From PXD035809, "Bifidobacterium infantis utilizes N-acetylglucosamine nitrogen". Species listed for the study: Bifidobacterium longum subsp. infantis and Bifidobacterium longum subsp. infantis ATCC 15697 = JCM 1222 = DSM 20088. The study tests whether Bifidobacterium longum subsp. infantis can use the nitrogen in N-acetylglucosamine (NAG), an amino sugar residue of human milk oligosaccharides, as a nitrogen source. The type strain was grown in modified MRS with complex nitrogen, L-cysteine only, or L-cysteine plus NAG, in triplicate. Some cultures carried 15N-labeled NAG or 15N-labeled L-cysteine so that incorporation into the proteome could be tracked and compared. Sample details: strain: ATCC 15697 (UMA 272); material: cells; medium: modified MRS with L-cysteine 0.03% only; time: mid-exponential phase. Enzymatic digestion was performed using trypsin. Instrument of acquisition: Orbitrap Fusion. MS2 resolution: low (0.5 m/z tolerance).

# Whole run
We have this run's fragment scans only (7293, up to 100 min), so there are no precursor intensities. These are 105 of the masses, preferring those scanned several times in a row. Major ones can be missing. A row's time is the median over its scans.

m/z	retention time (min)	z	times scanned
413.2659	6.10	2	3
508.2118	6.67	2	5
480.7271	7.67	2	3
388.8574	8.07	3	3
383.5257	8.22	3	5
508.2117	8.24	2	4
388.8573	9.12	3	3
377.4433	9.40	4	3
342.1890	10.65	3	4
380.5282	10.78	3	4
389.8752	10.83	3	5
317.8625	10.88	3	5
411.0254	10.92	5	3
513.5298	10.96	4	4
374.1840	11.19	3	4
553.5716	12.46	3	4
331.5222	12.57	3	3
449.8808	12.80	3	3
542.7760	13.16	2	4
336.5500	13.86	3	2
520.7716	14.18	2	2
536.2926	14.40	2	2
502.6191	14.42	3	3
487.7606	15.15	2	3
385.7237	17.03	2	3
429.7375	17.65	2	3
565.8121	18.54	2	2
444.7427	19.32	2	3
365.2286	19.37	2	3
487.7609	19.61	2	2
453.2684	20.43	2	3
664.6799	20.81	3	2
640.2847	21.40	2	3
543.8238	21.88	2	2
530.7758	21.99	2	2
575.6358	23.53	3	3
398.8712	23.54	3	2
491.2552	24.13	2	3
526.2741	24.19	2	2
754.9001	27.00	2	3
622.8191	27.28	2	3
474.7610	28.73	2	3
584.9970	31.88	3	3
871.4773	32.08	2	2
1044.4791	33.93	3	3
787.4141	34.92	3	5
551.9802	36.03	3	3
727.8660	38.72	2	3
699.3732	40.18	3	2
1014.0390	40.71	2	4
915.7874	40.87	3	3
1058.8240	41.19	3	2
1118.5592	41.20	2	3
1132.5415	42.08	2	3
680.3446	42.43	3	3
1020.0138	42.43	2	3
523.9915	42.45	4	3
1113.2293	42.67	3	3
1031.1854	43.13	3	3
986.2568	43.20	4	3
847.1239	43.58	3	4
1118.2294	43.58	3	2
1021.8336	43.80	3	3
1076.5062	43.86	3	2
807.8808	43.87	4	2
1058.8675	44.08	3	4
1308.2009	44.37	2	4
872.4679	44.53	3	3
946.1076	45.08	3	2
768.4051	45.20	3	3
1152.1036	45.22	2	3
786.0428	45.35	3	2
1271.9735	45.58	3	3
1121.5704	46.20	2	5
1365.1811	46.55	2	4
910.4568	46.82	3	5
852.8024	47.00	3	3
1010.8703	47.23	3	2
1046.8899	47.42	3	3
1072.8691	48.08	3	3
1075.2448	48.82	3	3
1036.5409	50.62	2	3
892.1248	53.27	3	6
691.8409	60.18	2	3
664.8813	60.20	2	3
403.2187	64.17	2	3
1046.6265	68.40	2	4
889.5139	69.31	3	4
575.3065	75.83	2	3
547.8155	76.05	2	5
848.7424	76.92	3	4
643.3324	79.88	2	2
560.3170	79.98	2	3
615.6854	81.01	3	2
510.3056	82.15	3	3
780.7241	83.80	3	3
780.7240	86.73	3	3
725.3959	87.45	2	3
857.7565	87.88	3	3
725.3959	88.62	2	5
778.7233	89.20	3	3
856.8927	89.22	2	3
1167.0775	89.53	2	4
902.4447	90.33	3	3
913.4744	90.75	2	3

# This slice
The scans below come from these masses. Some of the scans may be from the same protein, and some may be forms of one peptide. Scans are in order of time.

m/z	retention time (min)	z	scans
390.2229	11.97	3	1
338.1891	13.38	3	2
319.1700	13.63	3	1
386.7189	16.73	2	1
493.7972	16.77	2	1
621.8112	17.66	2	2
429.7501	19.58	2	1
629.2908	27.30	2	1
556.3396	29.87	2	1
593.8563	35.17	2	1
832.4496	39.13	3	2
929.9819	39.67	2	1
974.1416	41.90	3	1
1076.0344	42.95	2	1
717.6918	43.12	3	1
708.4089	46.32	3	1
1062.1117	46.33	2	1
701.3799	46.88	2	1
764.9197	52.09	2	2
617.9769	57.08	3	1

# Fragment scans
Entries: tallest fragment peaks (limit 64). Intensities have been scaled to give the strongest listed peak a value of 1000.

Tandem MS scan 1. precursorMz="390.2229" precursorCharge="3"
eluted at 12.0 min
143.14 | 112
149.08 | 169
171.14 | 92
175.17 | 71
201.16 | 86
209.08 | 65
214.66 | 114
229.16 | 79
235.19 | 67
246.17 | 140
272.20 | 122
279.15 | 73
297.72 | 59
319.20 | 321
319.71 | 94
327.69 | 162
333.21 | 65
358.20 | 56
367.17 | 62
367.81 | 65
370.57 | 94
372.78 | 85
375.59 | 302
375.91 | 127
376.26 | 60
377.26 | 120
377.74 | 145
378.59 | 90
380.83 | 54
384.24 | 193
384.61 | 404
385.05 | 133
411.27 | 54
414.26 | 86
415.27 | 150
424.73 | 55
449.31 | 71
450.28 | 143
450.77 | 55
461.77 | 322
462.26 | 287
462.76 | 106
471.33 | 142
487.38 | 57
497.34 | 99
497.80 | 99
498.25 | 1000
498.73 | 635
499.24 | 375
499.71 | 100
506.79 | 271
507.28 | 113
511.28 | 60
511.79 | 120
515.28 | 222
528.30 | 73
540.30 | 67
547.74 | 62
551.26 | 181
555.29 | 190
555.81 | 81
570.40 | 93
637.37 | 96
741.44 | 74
Ranking:
1) RISGTPERPR (0.99)
Protein: Large ribosomal subunit protein uL18 (rplR, B7GNC4)
Annotated peaks: 498.25 is b9^2+ | 384.61 is prec-H2O^3+ | 506.79 is y9^2+ | 515.28 is b5 | 327.69 is y5^2+ | 450.28 is y8^2+ | 272.20 is y2 | 214.66 is y3^2+ | 414.26 is b4 | 741.44 is b7 | 279.15 is y4^2+ | 175.17 is y1 | 449.31 is b8^2+ | 540.30 is y4-NH3 | 411.27 is y3-NH3

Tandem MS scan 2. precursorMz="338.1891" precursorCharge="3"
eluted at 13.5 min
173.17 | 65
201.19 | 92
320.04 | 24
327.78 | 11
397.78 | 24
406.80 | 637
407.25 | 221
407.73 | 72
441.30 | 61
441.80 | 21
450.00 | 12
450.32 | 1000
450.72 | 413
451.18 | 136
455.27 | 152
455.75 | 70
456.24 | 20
Ranking:
1) ISGTPERPR (0.99)
Protein: Large ribosomal subunit protein uL18 (rplR, B7GNC4)
Annotated peaks: 450.32 is y8^2+ | 406.80 is y7^2+ | 201.19 is b2 | 173.17 is a2 | 441.30 is y8-H2O^2+ | 397.78 is y7-H2O^2+

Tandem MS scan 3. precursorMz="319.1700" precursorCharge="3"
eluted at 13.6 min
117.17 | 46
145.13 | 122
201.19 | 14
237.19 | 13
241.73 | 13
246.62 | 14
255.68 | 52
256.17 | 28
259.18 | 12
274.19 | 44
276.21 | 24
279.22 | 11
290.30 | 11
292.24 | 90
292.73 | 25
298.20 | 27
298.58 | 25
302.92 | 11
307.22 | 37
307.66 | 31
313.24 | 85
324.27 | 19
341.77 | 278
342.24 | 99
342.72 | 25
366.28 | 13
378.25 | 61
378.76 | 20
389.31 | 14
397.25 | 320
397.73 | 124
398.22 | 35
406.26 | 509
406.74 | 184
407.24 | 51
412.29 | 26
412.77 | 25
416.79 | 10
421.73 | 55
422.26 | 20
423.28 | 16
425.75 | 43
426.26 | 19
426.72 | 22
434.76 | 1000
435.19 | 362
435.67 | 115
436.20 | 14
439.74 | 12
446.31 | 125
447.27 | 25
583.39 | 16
Ranking:
1) SGEVHGLTR (0.99)
Protein: Threonine--tRNA ligase (thrS, B7GR13)
Annotated peaks: 434.76 is y8^2+ | 406.26 is y7^2+ | 397.25 is y7-H2O^2+ | 341.77 is y6^2+ | 446.31 is y4 | 145.13 is b2 | 292.24 is y5^2+ | 313.24 is prec-H2O^3+ | 255.68 is b5^2+ | 117.17 is a2 | 274.19 is b3 | 447.27 is y4 iso1 | 276.21 is y2

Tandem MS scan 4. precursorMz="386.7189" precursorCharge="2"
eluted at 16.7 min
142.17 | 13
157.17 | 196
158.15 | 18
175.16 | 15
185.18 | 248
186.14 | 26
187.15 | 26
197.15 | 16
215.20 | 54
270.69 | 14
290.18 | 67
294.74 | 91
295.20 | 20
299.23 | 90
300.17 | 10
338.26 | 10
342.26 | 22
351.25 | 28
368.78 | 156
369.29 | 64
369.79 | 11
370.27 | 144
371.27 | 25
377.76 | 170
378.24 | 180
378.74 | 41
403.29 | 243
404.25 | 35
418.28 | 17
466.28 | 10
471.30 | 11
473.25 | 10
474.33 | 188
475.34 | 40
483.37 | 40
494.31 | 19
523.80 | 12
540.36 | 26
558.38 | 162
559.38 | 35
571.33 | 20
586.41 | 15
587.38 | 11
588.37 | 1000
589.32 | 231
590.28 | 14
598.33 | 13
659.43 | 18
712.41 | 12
Ranking:
1) ALNAIDR (0.99)
Protein: Small ribosomal subunit protein uS9 (rpsI, B7GNE7)
Annotated peaks: 588.37 is y5 | 185.18 is b2 | 403.29 is y3 | 589.32 is y5 iso1 | 157.17 is a2 or y1-H2O | 474.33 is y4 | 377.76 is prec-H2O^2+ | 370.27 is b4 | 294.74 is y5^2+ | 299.23 is b3 | 290.18 is y2 | 475.34 is y4 iso1 | 483.37 is b5 | 404.25 is y3 iso1 | 351.25 is y6^2+ | 371.27 is b4 iso1

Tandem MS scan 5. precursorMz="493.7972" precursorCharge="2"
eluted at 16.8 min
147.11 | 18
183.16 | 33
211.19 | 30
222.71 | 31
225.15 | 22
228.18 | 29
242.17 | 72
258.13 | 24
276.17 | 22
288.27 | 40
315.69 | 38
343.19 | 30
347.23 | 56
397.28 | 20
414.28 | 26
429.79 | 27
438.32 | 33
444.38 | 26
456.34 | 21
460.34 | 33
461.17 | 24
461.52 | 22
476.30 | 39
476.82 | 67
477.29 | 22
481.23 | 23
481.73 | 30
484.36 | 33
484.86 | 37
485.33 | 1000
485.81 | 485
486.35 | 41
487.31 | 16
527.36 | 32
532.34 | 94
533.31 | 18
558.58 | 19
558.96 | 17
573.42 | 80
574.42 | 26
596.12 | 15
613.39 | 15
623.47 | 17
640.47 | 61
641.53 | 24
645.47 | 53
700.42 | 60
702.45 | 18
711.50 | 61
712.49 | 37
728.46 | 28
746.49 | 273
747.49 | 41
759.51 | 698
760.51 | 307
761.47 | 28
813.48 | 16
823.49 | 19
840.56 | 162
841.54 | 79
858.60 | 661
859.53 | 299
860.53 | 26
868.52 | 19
Ranking:
1) KVGELIAEK (0.99)
Protein: Large ribosomal subunit protein uL18 (rplR, B7GNC4)
Annotated peaks: 759.51 is y7 | 858.60 is y8 | 760.51 is y7 iso1 | 859.53 is y8 iso1 | 840.56 is b8 | 573.42 is y5 | 711.50 is b7 | 640.47 is b6 | 347.23 is y3 | 484.86 is prec-H2O^2+ | 712.49 is b7 iso1 | 460.34 is y4 | 527.36 is b5 | 211.19 is b2-NH3 | 228.18 is b2 | 429.79 is y8^2+ | 414.28 is b4 | 574.42 is y5 iso1 | 641.53 is b6 iso1 | 276.17 is y2 | 397.28 is b4-NH3 | 823.49 is b8-NH3 | 623.47 is b6-NH3

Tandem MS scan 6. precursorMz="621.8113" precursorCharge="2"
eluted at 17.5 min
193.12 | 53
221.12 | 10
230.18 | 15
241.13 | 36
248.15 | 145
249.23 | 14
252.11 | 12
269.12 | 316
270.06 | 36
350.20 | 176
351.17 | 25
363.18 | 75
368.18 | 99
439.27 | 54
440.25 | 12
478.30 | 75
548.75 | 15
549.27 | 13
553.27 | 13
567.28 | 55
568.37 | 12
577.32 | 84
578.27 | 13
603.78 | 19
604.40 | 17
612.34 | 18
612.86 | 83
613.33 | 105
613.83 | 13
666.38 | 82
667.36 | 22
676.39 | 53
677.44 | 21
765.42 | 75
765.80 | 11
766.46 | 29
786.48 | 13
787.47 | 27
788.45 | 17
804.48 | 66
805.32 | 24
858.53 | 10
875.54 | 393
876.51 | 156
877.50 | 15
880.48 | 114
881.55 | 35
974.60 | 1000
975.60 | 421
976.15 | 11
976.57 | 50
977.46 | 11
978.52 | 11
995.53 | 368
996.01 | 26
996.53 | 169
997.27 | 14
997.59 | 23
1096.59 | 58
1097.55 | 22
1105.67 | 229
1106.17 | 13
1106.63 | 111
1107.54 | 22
Ranking:
1) HMVAQVVDDTK (0.99)
Protein: Large ribosomal subunit protein uL18 (rplR, B7GNC4)
Annotated peaks: 974.60 is y9 | 975.60 is y9 iso1 | 875.54 is y8 | 995.53 is b9 | 269.12 is b2 | 1105.67 is y10 | 350.20 is b3-H2O | 876.51 is y8 iso1 | 248.15 is y2 | 880.48 is b8 | 368.18 is b3 | 577.32 is y5 | 612.86 is prec-H2O^2+ | 666.38 is b6 | 765.42 is b7 | 363.18 is y3 | 478.30 is y4 | 804.48 is y7 | 1096.59 is b10 | 567.28 is b5 | 439.27 is b4 | 676.39 is y6 | 241.13 is a2 | 881.55 is b8 iso1 | 787.47 is y7-NH3 | 805.32 is y7 iso1 | 667.36 is b6 iso1 | 1097.55 is b10 iso1 | 677.44 is y6 iso1 | 788.45 is y7-NH3 iso1 | 578.27 is y5 iso1 | 568.37 is b5 iso1 | 440.25 is b4 iso1

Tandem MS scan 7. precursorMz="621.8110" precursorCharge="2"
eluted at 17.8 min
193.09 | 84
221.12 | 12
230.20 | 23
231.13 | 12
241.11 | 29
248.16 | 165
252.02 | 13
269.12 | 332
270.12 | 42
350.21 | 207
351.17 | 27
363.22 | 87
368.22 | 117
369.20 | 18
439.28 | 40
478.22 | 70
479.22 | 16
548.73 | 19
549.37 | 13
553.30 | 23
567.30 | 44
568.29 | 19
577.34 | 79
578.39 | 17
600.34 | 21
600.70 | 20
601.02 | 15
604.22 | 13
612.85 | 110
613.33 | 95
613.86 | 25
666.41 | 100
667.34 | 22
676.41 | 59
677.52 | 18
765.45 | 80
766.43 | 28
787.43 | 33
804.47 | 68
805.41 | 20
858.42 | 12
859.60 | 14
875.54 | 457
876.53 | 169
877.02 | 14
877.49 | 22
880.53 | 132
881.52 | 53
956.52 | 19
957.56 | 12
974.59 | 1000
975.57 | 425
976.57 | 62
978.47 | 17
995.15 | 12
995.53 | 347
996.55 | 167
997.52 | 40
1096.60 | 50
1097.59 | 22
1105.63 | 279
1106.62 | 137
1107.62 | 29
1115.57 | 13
Same precursor as scan 6 and at about the same time. Shared peaks include that scan's y3, y4, y5, y6, y7, y8, y9 and y10.
Ranking:
1) HMVAQVVDDTK (0.99)
Protein: Large ribosomal subunit protein uL18 (rplR, B7GNC4)
Annotated peaks: 974.59 is y9 | 875.54 is y8 | 975.57 is y9 iso1 | 995.53 is b9 | 269.12 is b2 | 1105.63 is y10 | 350.21 is b3-H2O | 876.53 is y8 iso1 | 996.55 is b9 iso1 | 248.16 is y2 | 1106.62 is y10 iso1 | 880.53 is b8 | 368.22 is b3 | 612.85 is prec-H2O^2+ | 666.41 is b6 | 363.22 is y3 | 765.45 is b7 | 577.34 is y5 | 478.22 is y4 | 804.47 is y7 | 676.41 is y6 | 881.52 is b8 iso1 | 1096.60 is b10 | 567.30 is b5 | 439.28 is b4 | 787.43 is y7-NH3 | 241.11 is a2 | 766.43 is b7 iso1 | 230.20 is y2-H2O | 553.30 is y10^2+ | 667.34 is b6 iso1 | 1097.59 is b10 iso1 | 805.41 is y7 iso1 | 568.29 is b5 iso1 | 677.52 is y6 iso1 | 369.20 is b3 iso1 | 578.39 is y5 iso1 | 479.22 is y4 iso1

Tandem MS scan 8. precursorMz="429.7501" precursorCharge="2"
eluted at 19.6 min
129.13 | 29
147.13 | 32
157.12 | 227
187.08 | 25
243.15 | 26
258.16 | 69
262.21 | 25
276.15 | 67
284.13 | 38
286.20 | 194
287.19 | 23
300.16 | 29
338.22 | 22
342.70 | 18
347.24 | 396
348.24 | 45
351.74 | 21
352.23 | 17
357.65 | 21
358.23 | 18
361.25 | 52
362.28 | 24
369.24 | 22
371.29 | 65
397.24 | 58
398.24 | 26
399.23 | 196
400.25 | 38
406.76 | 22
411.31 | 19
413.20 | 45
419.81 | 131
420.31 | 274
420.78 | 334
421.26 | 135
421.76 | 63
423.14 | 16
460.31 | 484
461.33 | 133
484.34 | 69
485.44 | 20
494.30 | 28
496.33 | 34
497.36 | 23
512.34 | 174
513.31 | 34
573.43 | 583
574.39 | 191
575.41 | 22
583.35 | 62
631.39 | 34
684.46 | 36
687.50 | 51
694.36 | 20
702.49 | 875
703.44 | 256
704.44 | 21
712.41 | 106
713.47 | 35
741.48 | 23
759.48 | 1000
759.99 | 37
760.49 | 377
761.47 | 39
Compared with scan 5, this peptide measures about 128.09 Da lighter. Shared peaks include that scan's y2, y3, y4, y5 and y7. Moved by the same mass: that scan's b4 to 286.20 (b3 here), b5 to 399.23 (b4 here), b6 to 512.34 (b5 here), b7 to 583.35 (b6 here), b8 to 712.41 (b7 here).
Ranking:
1) VGELIAEK (0.99)
Protein: Large ribosomal subunit protein uL18 (rplR, B7GNC4)
Annotated peaks: 759.48 is y7 | 702.49 is y6 | 573.43 is y5 | 460.31 is y4 | 347.24 is y3 | 420.78 is prec-H2O^2+ | 703.44 is y6 iso1 | 157.12 is b2 | 399.23 is b4 | 286.20 is b3 | 574.39 is y5 iso1 | 512.34 is b5 | 461.33 is y4 iso1 | 712.41 is b7 | 484.34 is a5 | 276.15 is y2 | 583.35 is b6 | 400.25 is b4 iso1 | 713.47 is b7 iso1 | 513.31 is b5 iso1 | 147.13 is y1 | 494.30 is b5-H2O | 741.48 is y7-H2O | 351.74 is y6^2+ | 694.36 is b7-H2O

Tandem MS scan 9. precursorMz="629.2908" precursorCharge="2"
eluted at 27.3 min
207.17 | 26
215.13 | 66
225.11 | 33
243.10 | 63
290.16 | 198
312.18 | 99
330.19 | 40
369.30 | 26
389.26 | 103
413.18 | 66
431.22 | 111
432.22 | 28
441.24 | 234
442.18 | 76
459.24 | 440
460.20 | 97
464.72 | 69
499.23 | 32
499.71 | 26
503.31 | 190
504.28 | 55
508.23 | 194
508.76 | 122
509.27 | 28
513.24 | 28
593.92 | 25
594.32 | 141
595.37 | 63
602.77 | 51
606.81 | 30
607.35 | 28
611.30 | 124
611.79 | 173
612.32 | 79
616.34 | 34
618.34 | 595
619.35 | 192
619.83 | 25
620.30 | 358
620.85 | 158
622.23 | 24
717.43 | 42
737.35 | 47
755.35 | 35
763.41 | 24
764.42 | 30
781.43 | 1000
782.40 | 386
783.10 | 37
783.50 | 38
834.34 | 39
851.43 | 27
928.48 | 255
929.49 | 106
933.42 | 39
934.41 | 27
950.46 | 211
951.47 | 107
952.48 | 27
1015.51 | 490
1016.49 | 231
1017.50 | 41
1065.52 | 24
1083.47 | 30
Ranking:
1) ELSFYDNVDR (0.99)
Protein: Threonine--tRNA ligase (thrS, B7GR13)
Annotated peaks: 781.43 is y6 | 618.34 is y5 | 1015.51 is y8 | 459.24 is b4-H2O | 782.40 is y6 iso1 | 620.30 is prec-H2O^2+ | 928.48 is y7 | 1016.49 is y8 iso1 | 950.46 is b8-H2O | 290.16 is y2 | 508.23 is y8^2+ | 619.35 is y5 iso1 | 503.31 is y4 | 929.49 is y7 iso1 | 389.26 is y3 | 312.18 is b3-H2O | 460.20 is b4-H2O iso1 | 464.72 is y7^2+ | 215.13 is a2 | 243.10 is b2 | 504.28 is y4 iso1 | 737.35 is b6-H2O | 330.19 is b3 | 755.35 is b6 | 225.11 is b2-H2O | 1083.47 is b9 | 764.42 is y6-NH3 | 851.43 is b7-H2O | 1065.52 is b9-H2O | 763.41 is y6-H2O

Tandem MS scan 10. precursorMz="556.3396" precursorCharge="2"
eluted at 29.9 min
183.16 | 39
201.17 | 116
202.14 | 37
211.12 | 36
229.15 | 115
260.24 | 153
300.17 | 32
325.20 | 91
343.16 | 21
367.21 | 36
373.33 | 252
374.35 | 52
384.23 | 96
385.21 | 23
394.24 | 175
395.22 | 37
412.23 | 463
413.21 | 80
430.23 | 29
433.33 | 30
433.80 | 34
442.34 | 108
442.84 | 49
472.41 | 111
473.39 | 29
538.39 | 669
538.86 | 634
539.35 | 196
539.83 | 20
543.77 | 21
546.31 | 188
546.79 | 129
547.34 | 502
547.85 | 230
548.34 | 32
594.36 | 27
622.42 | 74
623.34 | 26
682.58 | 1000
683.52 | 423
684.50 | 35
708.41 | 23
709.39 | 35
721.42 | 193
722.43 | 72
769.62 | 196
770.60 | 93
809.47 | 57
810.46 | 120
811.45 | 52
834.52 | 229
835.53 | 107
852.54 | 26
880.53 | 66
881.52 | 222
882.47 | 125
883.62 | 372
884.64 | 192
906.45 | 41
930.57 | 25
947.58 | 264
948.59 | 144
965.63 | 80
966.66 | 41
Ranking:
1) EVNSPIVLLK (0.99)
Protein: Small ribosomal subunit protein uS9 (rpsI, B7GNE7)
Annotated peaks: 682.58 is y6 | 547.34 is prec-H2O^2+ | 412.23 is b4-H2O | 683.52 is y6 iso1 | 883.62 is y8 | 947.58 is b9-H2O | 373.33 is y3 | 834.52 is b8-H2O | 769.62 is y7 | 721.42 is b7-H2O | 884.64 is y8 iso1 | 260.24 is y2 | 201.17 is a2 | 229.15 is b2 | 472.41 is y4 | 442.34 is y8^2+ | 770.60 is y7 iso1 | 325.20 is b3-H2O | 622.42 is b6-H2O | 374.35 is y3 iso1 | 211.12 is b2-H2O | 430.23 is b4 | 473.39 is y4 iso1 | 852.54 is b8 | 343.16 is b3

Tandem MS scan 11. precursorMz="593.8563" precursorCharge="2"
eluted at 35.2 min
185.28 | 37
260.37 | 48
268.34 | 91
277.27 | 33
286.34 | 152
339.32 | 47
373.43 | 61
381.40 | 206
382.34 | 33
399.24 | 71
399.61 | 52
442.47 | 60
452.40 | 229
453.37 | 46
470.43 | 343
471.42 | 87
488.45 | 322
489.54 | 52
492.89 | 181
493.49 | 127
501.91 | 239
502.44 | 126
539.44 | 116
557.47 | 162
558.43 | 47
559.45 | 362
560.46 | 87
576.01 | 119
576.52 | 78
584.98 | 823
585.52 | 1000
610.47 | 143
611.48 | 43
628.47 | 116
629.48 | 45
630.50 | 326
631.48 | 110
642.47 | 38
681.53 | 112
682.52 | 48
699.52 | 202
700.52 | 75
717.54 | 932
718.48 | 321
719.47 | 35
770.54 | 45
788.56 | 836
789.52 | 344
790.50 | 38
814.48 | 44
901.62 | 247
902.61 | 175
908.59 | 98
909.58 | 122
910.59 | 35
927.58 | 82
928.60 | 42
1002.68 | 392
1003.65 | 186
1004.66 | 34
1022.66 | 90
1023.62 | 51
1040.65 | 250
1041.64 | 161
Ranking:
1) ALTLASAADLLK (0.99)
Protein: UDP-N-acetylmuramyl-tripeptide synthetase (murE, Q8G4M3)
Annotated peaks: 717.54 is y7 | 788.56 is y8 | 584.98 is prec-H2O^2+ | 1002.68 is y10 | 559.45 is y5 | 789.52 is y8 iso1 | 470.43 is b5 | 630.50 is y6 | 488.45 is y4 | 718.48 is y7 iso1 | 1040.65 is b11 | 901.62 is y9 | 501.91 is y10^2+ | 452.40 is b5-H2O | 381.40 is b4-H2O | 699.52 is b8 | 1003.65 is y10 iso1 | 492.89 is y10-H2O^2+ | 902.61 is y9 iso1 | 557.47 is b6 | 1041.64 is b11 iso1 | 286.34 is b3 | 610.47 is b7-H2O | 909.58 is b10-H2O | 539.44 is b6-H2O | 628.47 is b7 | 681.53 is b8-H2O | 631.48 is y6 iso1 | 268.34 is b3-H2O | 1022.66 is b11-H2O | 560.46 is y5 iso1 | 927.58 is b10 | 399.24 is b4 | 373.43 is y3 | 489.54 is y4 iso1 | 1023.62 is b11-H2O iso1 | 260.37 is y2 | 629.48 is b7 iso1 | 770.54 is y8-H2O | 814.48 is b9 | 928.60 is b10 iso1 | 185.28 is b2 | 910.59 is b10-H2O iso1

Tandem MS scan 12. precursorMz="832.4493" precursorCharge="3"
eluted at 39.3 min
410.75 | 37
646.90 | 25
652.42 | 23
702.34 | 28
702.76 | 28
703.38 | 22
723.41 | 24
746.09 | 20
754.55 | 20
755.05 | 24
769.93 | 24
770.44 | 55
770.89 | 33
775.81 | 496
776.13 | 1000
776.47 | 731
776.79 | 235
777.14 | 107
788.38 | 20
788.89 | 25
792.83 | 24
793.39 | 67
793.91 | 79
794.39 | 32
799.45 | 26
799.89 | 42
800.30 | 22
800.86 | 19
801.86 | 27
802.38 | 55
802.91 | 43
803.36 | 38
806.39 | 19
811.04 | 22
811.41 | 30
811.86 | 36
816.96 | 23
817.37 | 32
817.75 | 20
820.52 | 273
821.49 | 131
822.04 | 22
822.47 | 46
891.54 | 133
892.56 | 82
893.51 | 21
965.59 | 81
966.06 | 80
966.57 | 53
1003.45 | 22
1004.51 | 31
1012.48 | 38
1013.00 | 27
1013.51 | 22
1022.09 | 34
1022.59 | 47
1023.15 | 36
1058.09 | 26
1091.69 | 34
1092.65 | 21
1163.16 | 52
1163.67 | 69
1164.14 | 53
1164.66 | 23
Ranking: not identified

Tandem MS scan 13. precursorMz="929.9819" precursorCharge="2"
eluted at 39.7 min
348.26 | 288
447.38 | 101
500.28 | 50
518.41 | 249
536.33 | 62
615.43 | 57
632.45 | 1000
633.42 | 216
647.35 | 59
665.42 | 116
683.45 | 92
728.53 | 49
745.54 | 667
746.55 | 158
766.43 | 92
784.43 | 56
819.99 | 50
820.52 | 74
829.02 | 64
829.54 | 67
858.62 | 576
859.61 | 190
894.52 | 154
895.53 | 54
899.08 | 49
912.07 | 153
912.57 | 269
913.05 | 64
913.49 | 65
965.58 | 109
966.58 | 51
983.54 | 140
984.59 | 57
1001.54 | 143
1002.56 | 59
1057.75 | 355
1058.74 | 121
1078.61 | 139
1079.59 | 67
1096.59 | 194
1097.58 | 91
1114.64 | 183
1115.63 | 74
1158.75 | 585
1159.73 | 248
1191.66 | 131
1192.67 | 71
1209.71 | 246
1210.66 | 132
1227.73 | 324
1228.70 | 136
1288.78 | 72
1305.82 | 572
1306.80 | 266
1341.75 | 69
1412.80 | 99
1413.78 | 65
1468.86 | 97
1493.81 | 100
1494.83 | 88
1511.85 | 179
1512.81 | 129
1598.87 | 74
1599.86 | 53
Ranking:
1) TTTSYFTQALINAVSGGK (0.99)
Protein: UDP-N-acetylmuramyl-tripeptide synthetase (murE, Q8G4M3)
Annotated peaks: 632.45 is y7 | 745.54 is y8 | 1158.75 is y12 | 858.62 is y9 | 1305.82 is y13 | 1057.75 is y11 | 1227.73 is b11 | 348.26 is y4 | 912.57 is b8-H2O or y10-NH3 | 1306.80 is y13 iso1 | 518.41 is y6 | 1159.73 is y12 iso1 | 1209.71 is b11-H2O | 633.42 is y7 iso1 | 1096.59 is b10-H2O | 859.61 is y9 iso1 | 1114.64 is b10 | 1511.85 is b14 | 746.55 is y8 iso1 | 1001.54 is b9 | 983.54 is b9-H2O | 1228.70 is b11 iso1 | 1512.81 is b14 iso1 | 1058.74 is y11 iso1 | 447.38 is y5 | 1493.81 is b14-H2O | 1412.80 is b13 | 1468.86 is y14 | 683.45 is b6-H2O | 1115.63 is b10 iso1 | 1598.87 is b15 | 1288.78 is y13-NH3 | 1341.75 is b12 | 1413.78 is b13 iso1 | 829.02 is y16^2+ | 536.33 is b5-H2O | 1002.56 is b9 iso1 | 615.43 is y7-NH3 | 784.43 is b7-H2O | 1599.86 is b15 iso1 | 819.99 is y16-H2O^2+ | 728.53 is y8-NH3

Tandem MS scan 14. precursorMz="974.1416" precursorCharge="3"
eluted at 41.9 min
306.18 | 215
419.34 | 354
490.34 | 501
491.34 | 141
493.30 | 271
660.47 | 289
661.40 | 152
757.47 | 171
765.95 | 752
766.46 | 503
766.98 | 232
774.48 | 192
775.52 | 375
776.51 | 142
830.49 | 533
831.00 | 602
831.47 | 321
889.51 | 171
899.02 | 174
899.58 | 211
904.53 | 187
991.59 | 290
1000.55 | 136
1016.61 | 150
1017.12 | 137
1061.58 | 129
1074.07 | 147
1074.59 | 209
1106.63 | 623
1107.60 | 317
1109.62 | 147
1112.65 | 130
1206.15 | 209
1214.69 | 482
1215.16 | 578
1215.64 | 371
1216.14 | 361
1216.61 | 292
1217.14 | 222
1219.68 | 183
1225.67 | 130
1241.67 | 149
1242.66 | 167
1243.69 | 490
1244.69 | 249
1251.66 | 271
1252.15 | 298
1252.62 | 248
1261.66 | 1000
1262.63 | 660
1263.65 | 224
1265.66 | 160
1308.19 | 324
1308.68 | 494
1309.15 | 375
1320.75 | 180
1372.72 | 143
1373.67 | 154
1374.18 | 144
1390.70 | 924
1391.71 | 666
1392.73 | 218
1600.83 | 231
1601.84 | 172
Ranking:
1) DLYTPLADGDTVEPITLDSEDGLAIMR (0.99)
Protein: Threonine--tRNA ligase (thrS, B7GR13)
Annotated peaks: 1261.66 is b12 | 1390.70 is b13 | 765.95 is y14^2+ | 1391.71 is b13 iso1 | 1262.63 is b12 iso1 | 1106.63 is y10 | 830.49 is y15^2+ | 490.34 is y4 | 1243.69 is b12-H2O | 1214.69 is y23^2+ | 775.52 is y7 | 419.34 is y3 | 1308.19 is b25^2+ | 1107.60 is y10 iso1 | 991.59 is y9 | 660.47 is y6 | 493.30 is b4 | 1251.66 is b24^2+ | 1244.69 is b12-H2O iso1 | 1600.83 is b15 | 306.18 is y2 | 774.48 is b7 | 904.53 is y8 | 1219.68 is y11 | 1320.75 is y12 | 899.02 is b17-H2O^2+ | 1601.84 is b15 iso1 | 889.51 is b8 | 1242.66 is b24-H2O^2+ | 1373.67 is b26^2+ | 661.40 is y6 iso1 | 1016.61 is y19^2+ | 1109.62 is y21^2+ | 1372.72 is b13-H2O | 776.51 is y7 iso1 | 491.34 is y4 iso1 | 1061.58 is b10

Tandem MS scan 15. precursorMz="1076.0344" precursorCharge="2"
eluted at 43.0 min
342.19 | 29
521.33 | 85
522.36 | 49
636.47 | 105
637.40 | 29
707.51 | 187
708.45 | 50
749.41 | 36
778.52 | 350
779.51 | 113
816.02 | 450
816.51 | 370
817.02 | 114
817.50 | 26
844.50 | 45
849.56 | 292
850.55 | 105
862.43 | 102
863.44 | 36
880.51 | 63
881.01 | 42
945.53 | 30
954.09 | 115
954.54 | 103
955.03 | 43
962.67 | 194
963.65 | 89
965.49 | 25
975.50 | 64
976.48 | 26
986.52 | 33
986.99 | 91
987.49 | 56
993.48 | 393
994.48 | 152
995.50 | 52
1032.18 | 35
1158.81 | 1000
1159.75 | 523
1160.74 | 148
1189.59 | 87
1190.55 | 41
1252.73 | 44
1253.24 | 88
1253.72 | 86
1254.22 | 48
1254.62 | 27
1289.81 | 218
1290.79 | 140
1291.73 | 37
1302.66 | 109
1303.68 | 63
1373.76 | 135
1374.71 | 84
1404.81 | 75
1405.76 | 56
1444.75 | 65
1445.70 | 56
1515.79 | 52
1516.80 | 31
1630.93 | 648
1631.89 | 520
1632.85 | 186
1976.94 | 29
Ranking:
1) LMFEPEDMPVLAAANYLAR (0.99)
Protein: Uncharacterized protein (Blon_1170, B7GR30)
Annotated peaks: 1158.81 is y11 | 1630.93 is y15 | 1159.75 is y11 iso1 | 1631.89 is y15 iso1 | 816.02 is y15^2+ | 993.48 is b8 | 778.52 is y7 | 849.56 is y8 | 1289.81 is y12 | 962.67 is y9 | 707.51 is y6 | 994.48 is b8 iso1 | 1290.79 is y12 iso1 | 1373.76 is b12 | 954.09 is y17^2+ | 779.51 is y7 iso1 | 1302.66 is b11 | 636.47 is y5 | 850.55 is y8 iso1 | 862.43 is b7 | 963.65 is y9 iso1 | 1189.59 is b10 | 521.33 is b4 | 1374.71 is b12 iso1 | 1404.81 is y13 | 1444.75 is b13 | 975.50 is b8-H2O | 880.51 is y16^2+ | 1303.68 is b11 iso1 | 1445.70 is b13 iso1 | 1405.76 is y13 iso1 | 1515.79 is b14 | 708.45 is y6 iso1 | 522.36 is y4 | 844.50 is b7-H2O | 1190.55 is b10 iso1 | 863.44 is b7 iso1 | 1976.94 is b18 | 637.40 is y5 iso1 | 965.49 is a8

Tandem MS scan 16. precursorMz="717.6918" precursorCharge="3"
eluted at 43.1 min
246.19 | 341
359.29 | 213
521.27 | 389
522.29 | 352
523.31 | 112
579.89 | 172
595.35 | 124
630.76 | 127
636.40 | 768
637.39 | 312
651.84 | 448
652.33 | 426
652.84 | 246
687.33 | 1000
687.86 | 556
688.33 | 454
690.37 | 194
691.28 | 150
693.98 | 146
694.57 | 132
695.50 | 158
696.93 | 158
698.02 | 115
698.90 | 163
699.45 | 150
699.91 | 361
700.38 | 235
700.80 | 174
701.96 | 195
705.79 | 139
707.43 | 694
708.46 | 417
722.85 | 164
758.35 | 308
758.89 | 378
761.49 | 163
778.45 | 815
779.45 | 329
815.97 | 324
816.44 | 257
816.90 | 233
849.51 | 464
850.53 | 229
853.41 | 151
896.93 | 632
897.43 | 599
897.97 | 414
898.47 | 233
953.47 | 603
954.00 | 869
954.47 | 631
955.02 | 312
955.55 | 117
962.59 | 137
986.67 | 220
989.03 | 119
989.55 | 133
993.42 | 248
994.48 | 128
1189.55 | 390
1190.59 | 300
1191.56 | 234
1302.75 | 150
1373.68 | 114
The same neutral mass as scan 15, in a different charge state and at about the same time. The peaks in common include scan 15's b12, y4, y5, y6, y7, y8, y9 and y15^2+.
Ranking:
1) LMFEPEDMPVLAAANYLAR (0.99)
Protein: Uncharacterized protein (Blon_1170, B7GR30)
Annotated peaks: 687.33 is b12^2+ | 778.45 is y7 | 636.40 is y5 | 707.43 is y6 | 896.93 is b16^2+ | 953.47 is b17^2+ | 849.51 is y8 | 651.84 is b11^2+ | 708.46 is y6 iso1 | 1189.55 is b10 | 521.27 is b4 | 522.29 is y4 | 246.19 is y2 | 779.45 is y7 iso1 | 815.97 is y15^2+ | 637.39 is y5 iso1 | 758.35 is b14^2+ | 1190.59 is b10 iso1 | 993.42 is b8 | 850.53 is y8 iso1 | 359.29 is y3 | 690.37 is y6-NH3 | 579.89 is y11^2+ | 722.85 is b13^2+ | 761.49 is y7-NH3 | 1302.75 is b11 | 693.98 is y13-H2O^2+ | 962.59 is y9 | 994.48 is b8 iso1 | 595.35 is b10^2+ | 989.03 is b18^2+ | 1373.68 is b12 | 523.31 is y4 iso1

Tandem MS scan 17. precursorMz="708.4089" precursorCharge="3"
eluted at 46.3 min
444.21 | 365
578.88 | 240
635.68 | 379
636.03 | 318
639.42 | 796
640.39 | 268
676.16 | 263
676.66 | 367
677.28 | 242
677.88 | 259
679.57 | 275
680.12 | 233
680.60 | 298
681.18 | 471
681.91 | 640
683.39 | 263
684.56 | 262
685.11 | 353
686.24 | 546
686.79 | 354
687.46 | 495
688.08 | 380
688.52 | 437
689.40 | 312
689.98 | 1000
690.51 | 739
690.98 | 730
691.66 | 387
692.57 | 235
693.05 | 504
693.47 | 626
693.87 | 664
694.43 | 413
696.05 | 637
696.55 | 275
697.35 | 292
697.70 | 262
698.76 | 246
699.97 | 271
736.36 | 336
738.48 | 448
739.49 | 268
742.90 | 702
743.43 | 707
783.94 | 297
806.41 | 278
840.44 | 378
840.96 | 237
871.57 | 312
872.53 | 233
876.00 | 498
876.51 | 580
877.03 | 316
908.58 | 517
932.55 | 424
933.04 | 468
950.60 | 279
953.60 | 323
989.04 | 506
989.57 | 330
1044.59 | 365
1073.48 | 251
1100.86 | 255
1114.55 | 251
Ranking:
1) FAPPLIVTAQDVDQALAILK (0.90)
Protein: Acetylornithine aminotransferase (argD, P59315)
Annotated peaks: 639.42 is b6 | 742.90 is y14^2+ | 693.87 is y13^2+ | 989.04 is b19^2+ or y19^2+ | 876.00 is b17^2+ | 738.48 is b7 | 932.55 is b18^2+ | 840.44 is b16^2+ | 444.21 is y4 | 871.57 is y8 | 783.94 is b15^2+ | 739.49 is b7 iso1 | 640.39 is b6 iso1

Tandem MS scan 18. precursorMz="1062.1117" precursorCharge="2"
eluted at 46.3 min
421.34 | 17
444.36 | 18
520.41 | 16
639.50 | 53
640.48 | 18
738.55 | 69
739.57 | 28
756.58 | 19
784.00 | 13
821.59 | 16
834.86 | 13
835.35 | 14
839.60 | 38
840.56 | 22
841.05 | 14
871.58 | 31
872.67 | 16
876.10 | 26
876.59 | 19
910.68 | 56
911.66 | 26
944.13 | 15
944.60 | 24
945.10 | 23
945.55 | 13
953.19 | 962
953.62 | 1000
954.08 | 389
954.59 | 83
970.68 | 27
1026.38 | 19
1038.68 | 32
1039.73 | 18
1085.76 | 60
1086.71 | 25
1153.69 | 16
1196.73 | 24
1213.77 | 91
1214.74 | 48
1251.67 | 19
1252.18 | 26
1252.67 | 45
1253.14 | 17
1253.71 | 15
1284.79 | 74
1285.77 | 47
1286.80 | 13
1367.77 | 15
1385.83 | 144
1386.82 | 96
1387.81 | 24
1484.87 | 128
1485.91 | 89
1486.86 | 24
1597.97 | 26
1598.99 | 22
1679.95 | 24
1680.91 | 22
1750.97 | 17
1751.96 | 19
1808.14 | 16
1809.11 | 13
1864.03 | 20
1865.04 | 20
Same neutral mass as scan 17, at another charge and at about the same time. The peaks in common include that scan's b6, y4 and y8.
Ranking:
1) FAPPLIVTAQDVDQALAILK (0.99)
Protein: Acetylornithine aminotransferase (argD, P59315)
Annotated peaks: 953.19 is y18^2+ | 1385.83 is y13 | 1484.87 is y14 | 1386.82 is y13 iso1 | 1213.77 is y11 | 1485.91 is y14 iso1 | 1284.79 is y12 | 1085.76 is y10 | 910.68 is b9 | 639.50 is b6 | 1214.74 is y11 iso1 | 1285.77 is y12 iso1 | 1252.67 is b12 | 839.60 is b8 | 1038.68 is b10 | 871.58 is y8 | 970.68 is y9 | 911.66 is b9 iso1 | 1597.97 is y15 | 1086.71 is y10 iso1 | 1196.73 is y11-NH3 | 1679.95 is b16 | 1598.99 is y15 iso1 | 1680.91 is b16 iso1 | 840.56 is b8 iso1 | 1865.04 is b18 iso1 | 1864.03 is b18 | 1751.96 is b17 iso1 | 756.58 is y7 | 640.48 is b6 iso1 | 1039.73 is b10 iso1 | 444.36 is y4 | 1750.97 is b17 | 1153.69 is b11 | 821.59 is b8-H2O | 872.67 is y8 iso1

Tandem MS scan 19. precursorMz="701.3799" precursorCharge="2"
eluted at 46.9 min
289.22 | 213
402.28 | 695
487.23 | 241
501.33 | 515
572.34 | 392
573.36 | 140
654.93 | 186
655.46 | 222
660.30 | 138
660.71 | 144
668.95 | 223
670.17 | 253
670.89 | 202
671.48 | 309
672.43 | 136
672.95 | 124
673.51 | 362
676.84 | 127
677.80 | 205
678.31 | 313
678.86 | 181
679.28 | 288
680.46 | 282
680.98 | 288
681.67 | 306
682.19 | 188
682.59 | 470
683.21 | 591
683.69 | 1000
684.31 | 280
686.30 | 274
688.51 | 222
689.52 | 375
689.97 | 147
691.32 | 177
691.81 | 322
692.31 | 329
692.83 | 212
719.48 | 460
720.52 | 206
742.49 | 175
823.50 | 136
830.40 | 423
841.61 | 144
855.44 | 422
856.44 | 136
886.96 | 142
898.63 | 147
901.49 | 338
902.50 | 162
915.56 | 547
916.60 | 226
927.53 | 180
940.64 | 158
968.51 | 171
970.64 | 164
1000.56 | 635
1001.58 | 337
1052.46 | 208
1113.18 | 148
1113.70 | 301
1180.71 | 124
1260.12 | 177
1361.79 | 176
Ranking:
1) (pyro)-QIFDPVFAVLNR (0.99)
Protein: Cell division protein FtsX (Blon_2025, B7GUE6)
Annotated peaks: 402.28 is y3 | 1000.56 is b9 | 915.56 is y8 | 501.33 is y4 | 719.48 is y6 | 830.40 is b7 | 572.34 is y5 | 901.49 is b8 | 1001.58 is b9 iso1 | 692.31 is prec-H2O^2+ | 1113.70 is b10 | 487.23 is b4 | 916.60 is y8 iso1 | 289.22 is y2 | 720.52 is y6 iso1 | 902.50 is b8 iso1 | 573.36 is y5 iso1

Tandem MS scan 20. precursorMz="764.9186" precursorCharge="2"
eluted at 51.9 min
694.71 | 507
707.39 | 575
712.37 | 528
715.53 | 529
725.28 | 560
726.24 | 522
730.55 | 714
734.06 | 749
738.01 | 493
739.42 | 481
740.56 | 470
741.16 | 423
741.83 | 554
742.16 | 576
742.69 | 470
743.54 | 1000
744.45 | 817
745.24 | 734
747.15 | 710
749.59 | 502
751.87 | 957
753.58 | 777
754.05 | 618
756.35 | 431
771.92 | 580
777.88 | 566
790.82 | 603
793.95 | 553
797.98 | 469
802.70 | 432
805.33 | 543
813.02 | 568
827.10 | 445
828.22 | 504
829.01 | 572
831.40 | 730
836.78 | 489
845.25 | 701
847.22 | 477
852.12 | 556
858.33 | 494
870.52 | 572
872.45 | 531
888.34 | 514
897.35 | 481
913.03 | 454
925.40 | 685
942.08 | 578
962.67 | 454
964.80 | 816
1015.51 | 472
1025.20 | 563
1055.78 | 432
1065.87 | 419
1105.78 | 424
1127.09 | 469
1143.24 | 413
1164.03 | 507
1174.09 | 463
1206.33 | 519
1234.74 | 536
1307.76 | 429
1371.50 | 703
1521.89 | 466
Ranking: unidentified

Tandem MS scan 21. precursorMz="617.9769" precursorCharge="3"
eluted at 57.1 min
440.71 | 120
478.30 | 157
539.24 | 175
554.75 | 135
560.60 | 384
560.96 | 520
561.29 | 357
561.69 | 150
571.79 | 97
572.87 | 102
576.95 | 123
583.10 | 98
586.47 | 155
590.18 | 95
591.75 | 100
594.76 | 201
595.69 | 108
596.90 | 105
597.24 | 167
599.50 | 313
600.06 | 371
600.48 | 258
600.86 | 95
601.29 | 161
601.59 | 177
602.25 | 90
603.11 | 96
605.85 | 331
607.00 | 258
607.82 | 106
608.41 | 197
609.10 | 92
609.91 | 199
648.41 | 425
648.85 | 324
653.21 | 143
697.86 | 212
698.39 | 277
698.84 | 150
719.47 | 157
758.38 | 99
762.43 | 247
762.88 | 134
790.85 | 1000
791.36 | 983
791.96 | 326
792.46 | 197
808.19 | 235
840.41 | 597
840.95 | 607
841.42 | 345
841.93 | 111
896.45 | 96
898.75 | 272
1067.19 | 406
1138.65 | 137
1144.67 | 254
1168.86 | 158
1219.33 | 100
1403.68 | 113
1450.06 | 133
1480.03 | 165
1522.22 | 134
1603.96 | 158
Ranking:
1) AYGHKNGGGGNAGTAPAPVR (0.35)
Protein: Uncharacterized protein (Blon_1524, B7GS25), if the peptide is right
Annotated peaks: 648.41 is y15^2+ | 539.24 is y5 | 591.75 is y14^2+

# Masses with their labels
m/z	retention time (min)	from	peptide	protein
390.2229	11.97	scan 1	RISGTPERPR	rplR
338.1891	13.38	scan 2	ISGTPERPR	rplR
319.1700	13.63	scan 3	SGEVHGLTR	thrS
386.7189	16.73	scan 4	ALNAIDR	rpsI
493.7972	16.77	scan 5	KVGELIAEK	rplR
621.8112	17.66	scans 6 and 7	HMVAQVVDDTK	rplR
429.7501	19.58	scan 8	VGELIAEK	rplR
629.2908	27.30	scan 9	ELSFYDNVDR	thrS
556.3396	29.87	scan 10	EVNSPIVLLK	rpsI
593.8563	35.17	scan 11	ALTLASAADLLK	murE
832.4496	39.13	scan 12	no label	-
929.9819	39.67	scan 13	TTTSYFTQALINAVSGGK	murE
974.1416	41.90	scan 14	DLYTPLADGDTVEPITLDSEDGLAIMR	thrS
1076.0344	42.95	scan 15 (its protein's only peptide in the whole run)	LMFEPEDMPVLAAANYLAR	Uncharacterized protein (B7GR30) (rests on one peptide)
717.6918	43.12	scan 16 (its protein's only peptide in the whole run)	LMFEPEDMPVLAAANYLAR	Uncharacterized protein (B7GR30) (rests on one peptide)
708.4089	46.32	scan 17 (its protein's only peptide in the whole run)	FAPPLIVTAQDVDQALAILK	argD (rests on one peptide)
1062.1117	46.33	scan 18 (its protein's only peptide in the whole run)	FAPPLIVTAQDVDQALAILK	argD (rests on one peptide)
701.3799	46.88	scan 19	(pyro)-QIFDPVFAVLNR	Cell division protein FtsX (B7GUE6)
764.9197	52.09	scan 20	no label	-
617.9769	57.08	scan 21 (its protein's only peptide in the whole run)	AYGHKNGGGGNAGTAPAPVR (only a guess)	Uncharacterized protein (B7GS25), if the peptide is right (rests on one peptide)

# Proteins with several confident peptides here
- Scans 1, 2, 5, 6, 7 and 8: 5 peptides of Large ribosomal subunit protein uL18 (rplR, B7GNC4). These scans cover residues 24-33, 42-52 and 79-87 of its 123 residues.
- Scans 3, 9 and 14: 3 peptides of Threonine--tRNA ligase (thrS, B7GR13). These scans cover residues 44-70, 175-184 and 393-401 of its 677 residues.
- Scans 4 and 10: 2 peptides of Small ribosomal subunit protein uS9 (rpsI, B7GNE7). These scans cover residues 79-88 and 118-124 of its 163 residues.
- Scans 11 and 13: 2 peptides of UDP-N-acetylmuramyl-tripeptide synthetase (murE, Q8G4M3). These scans cover residues 2-13 and 130-147 of its 517 residues.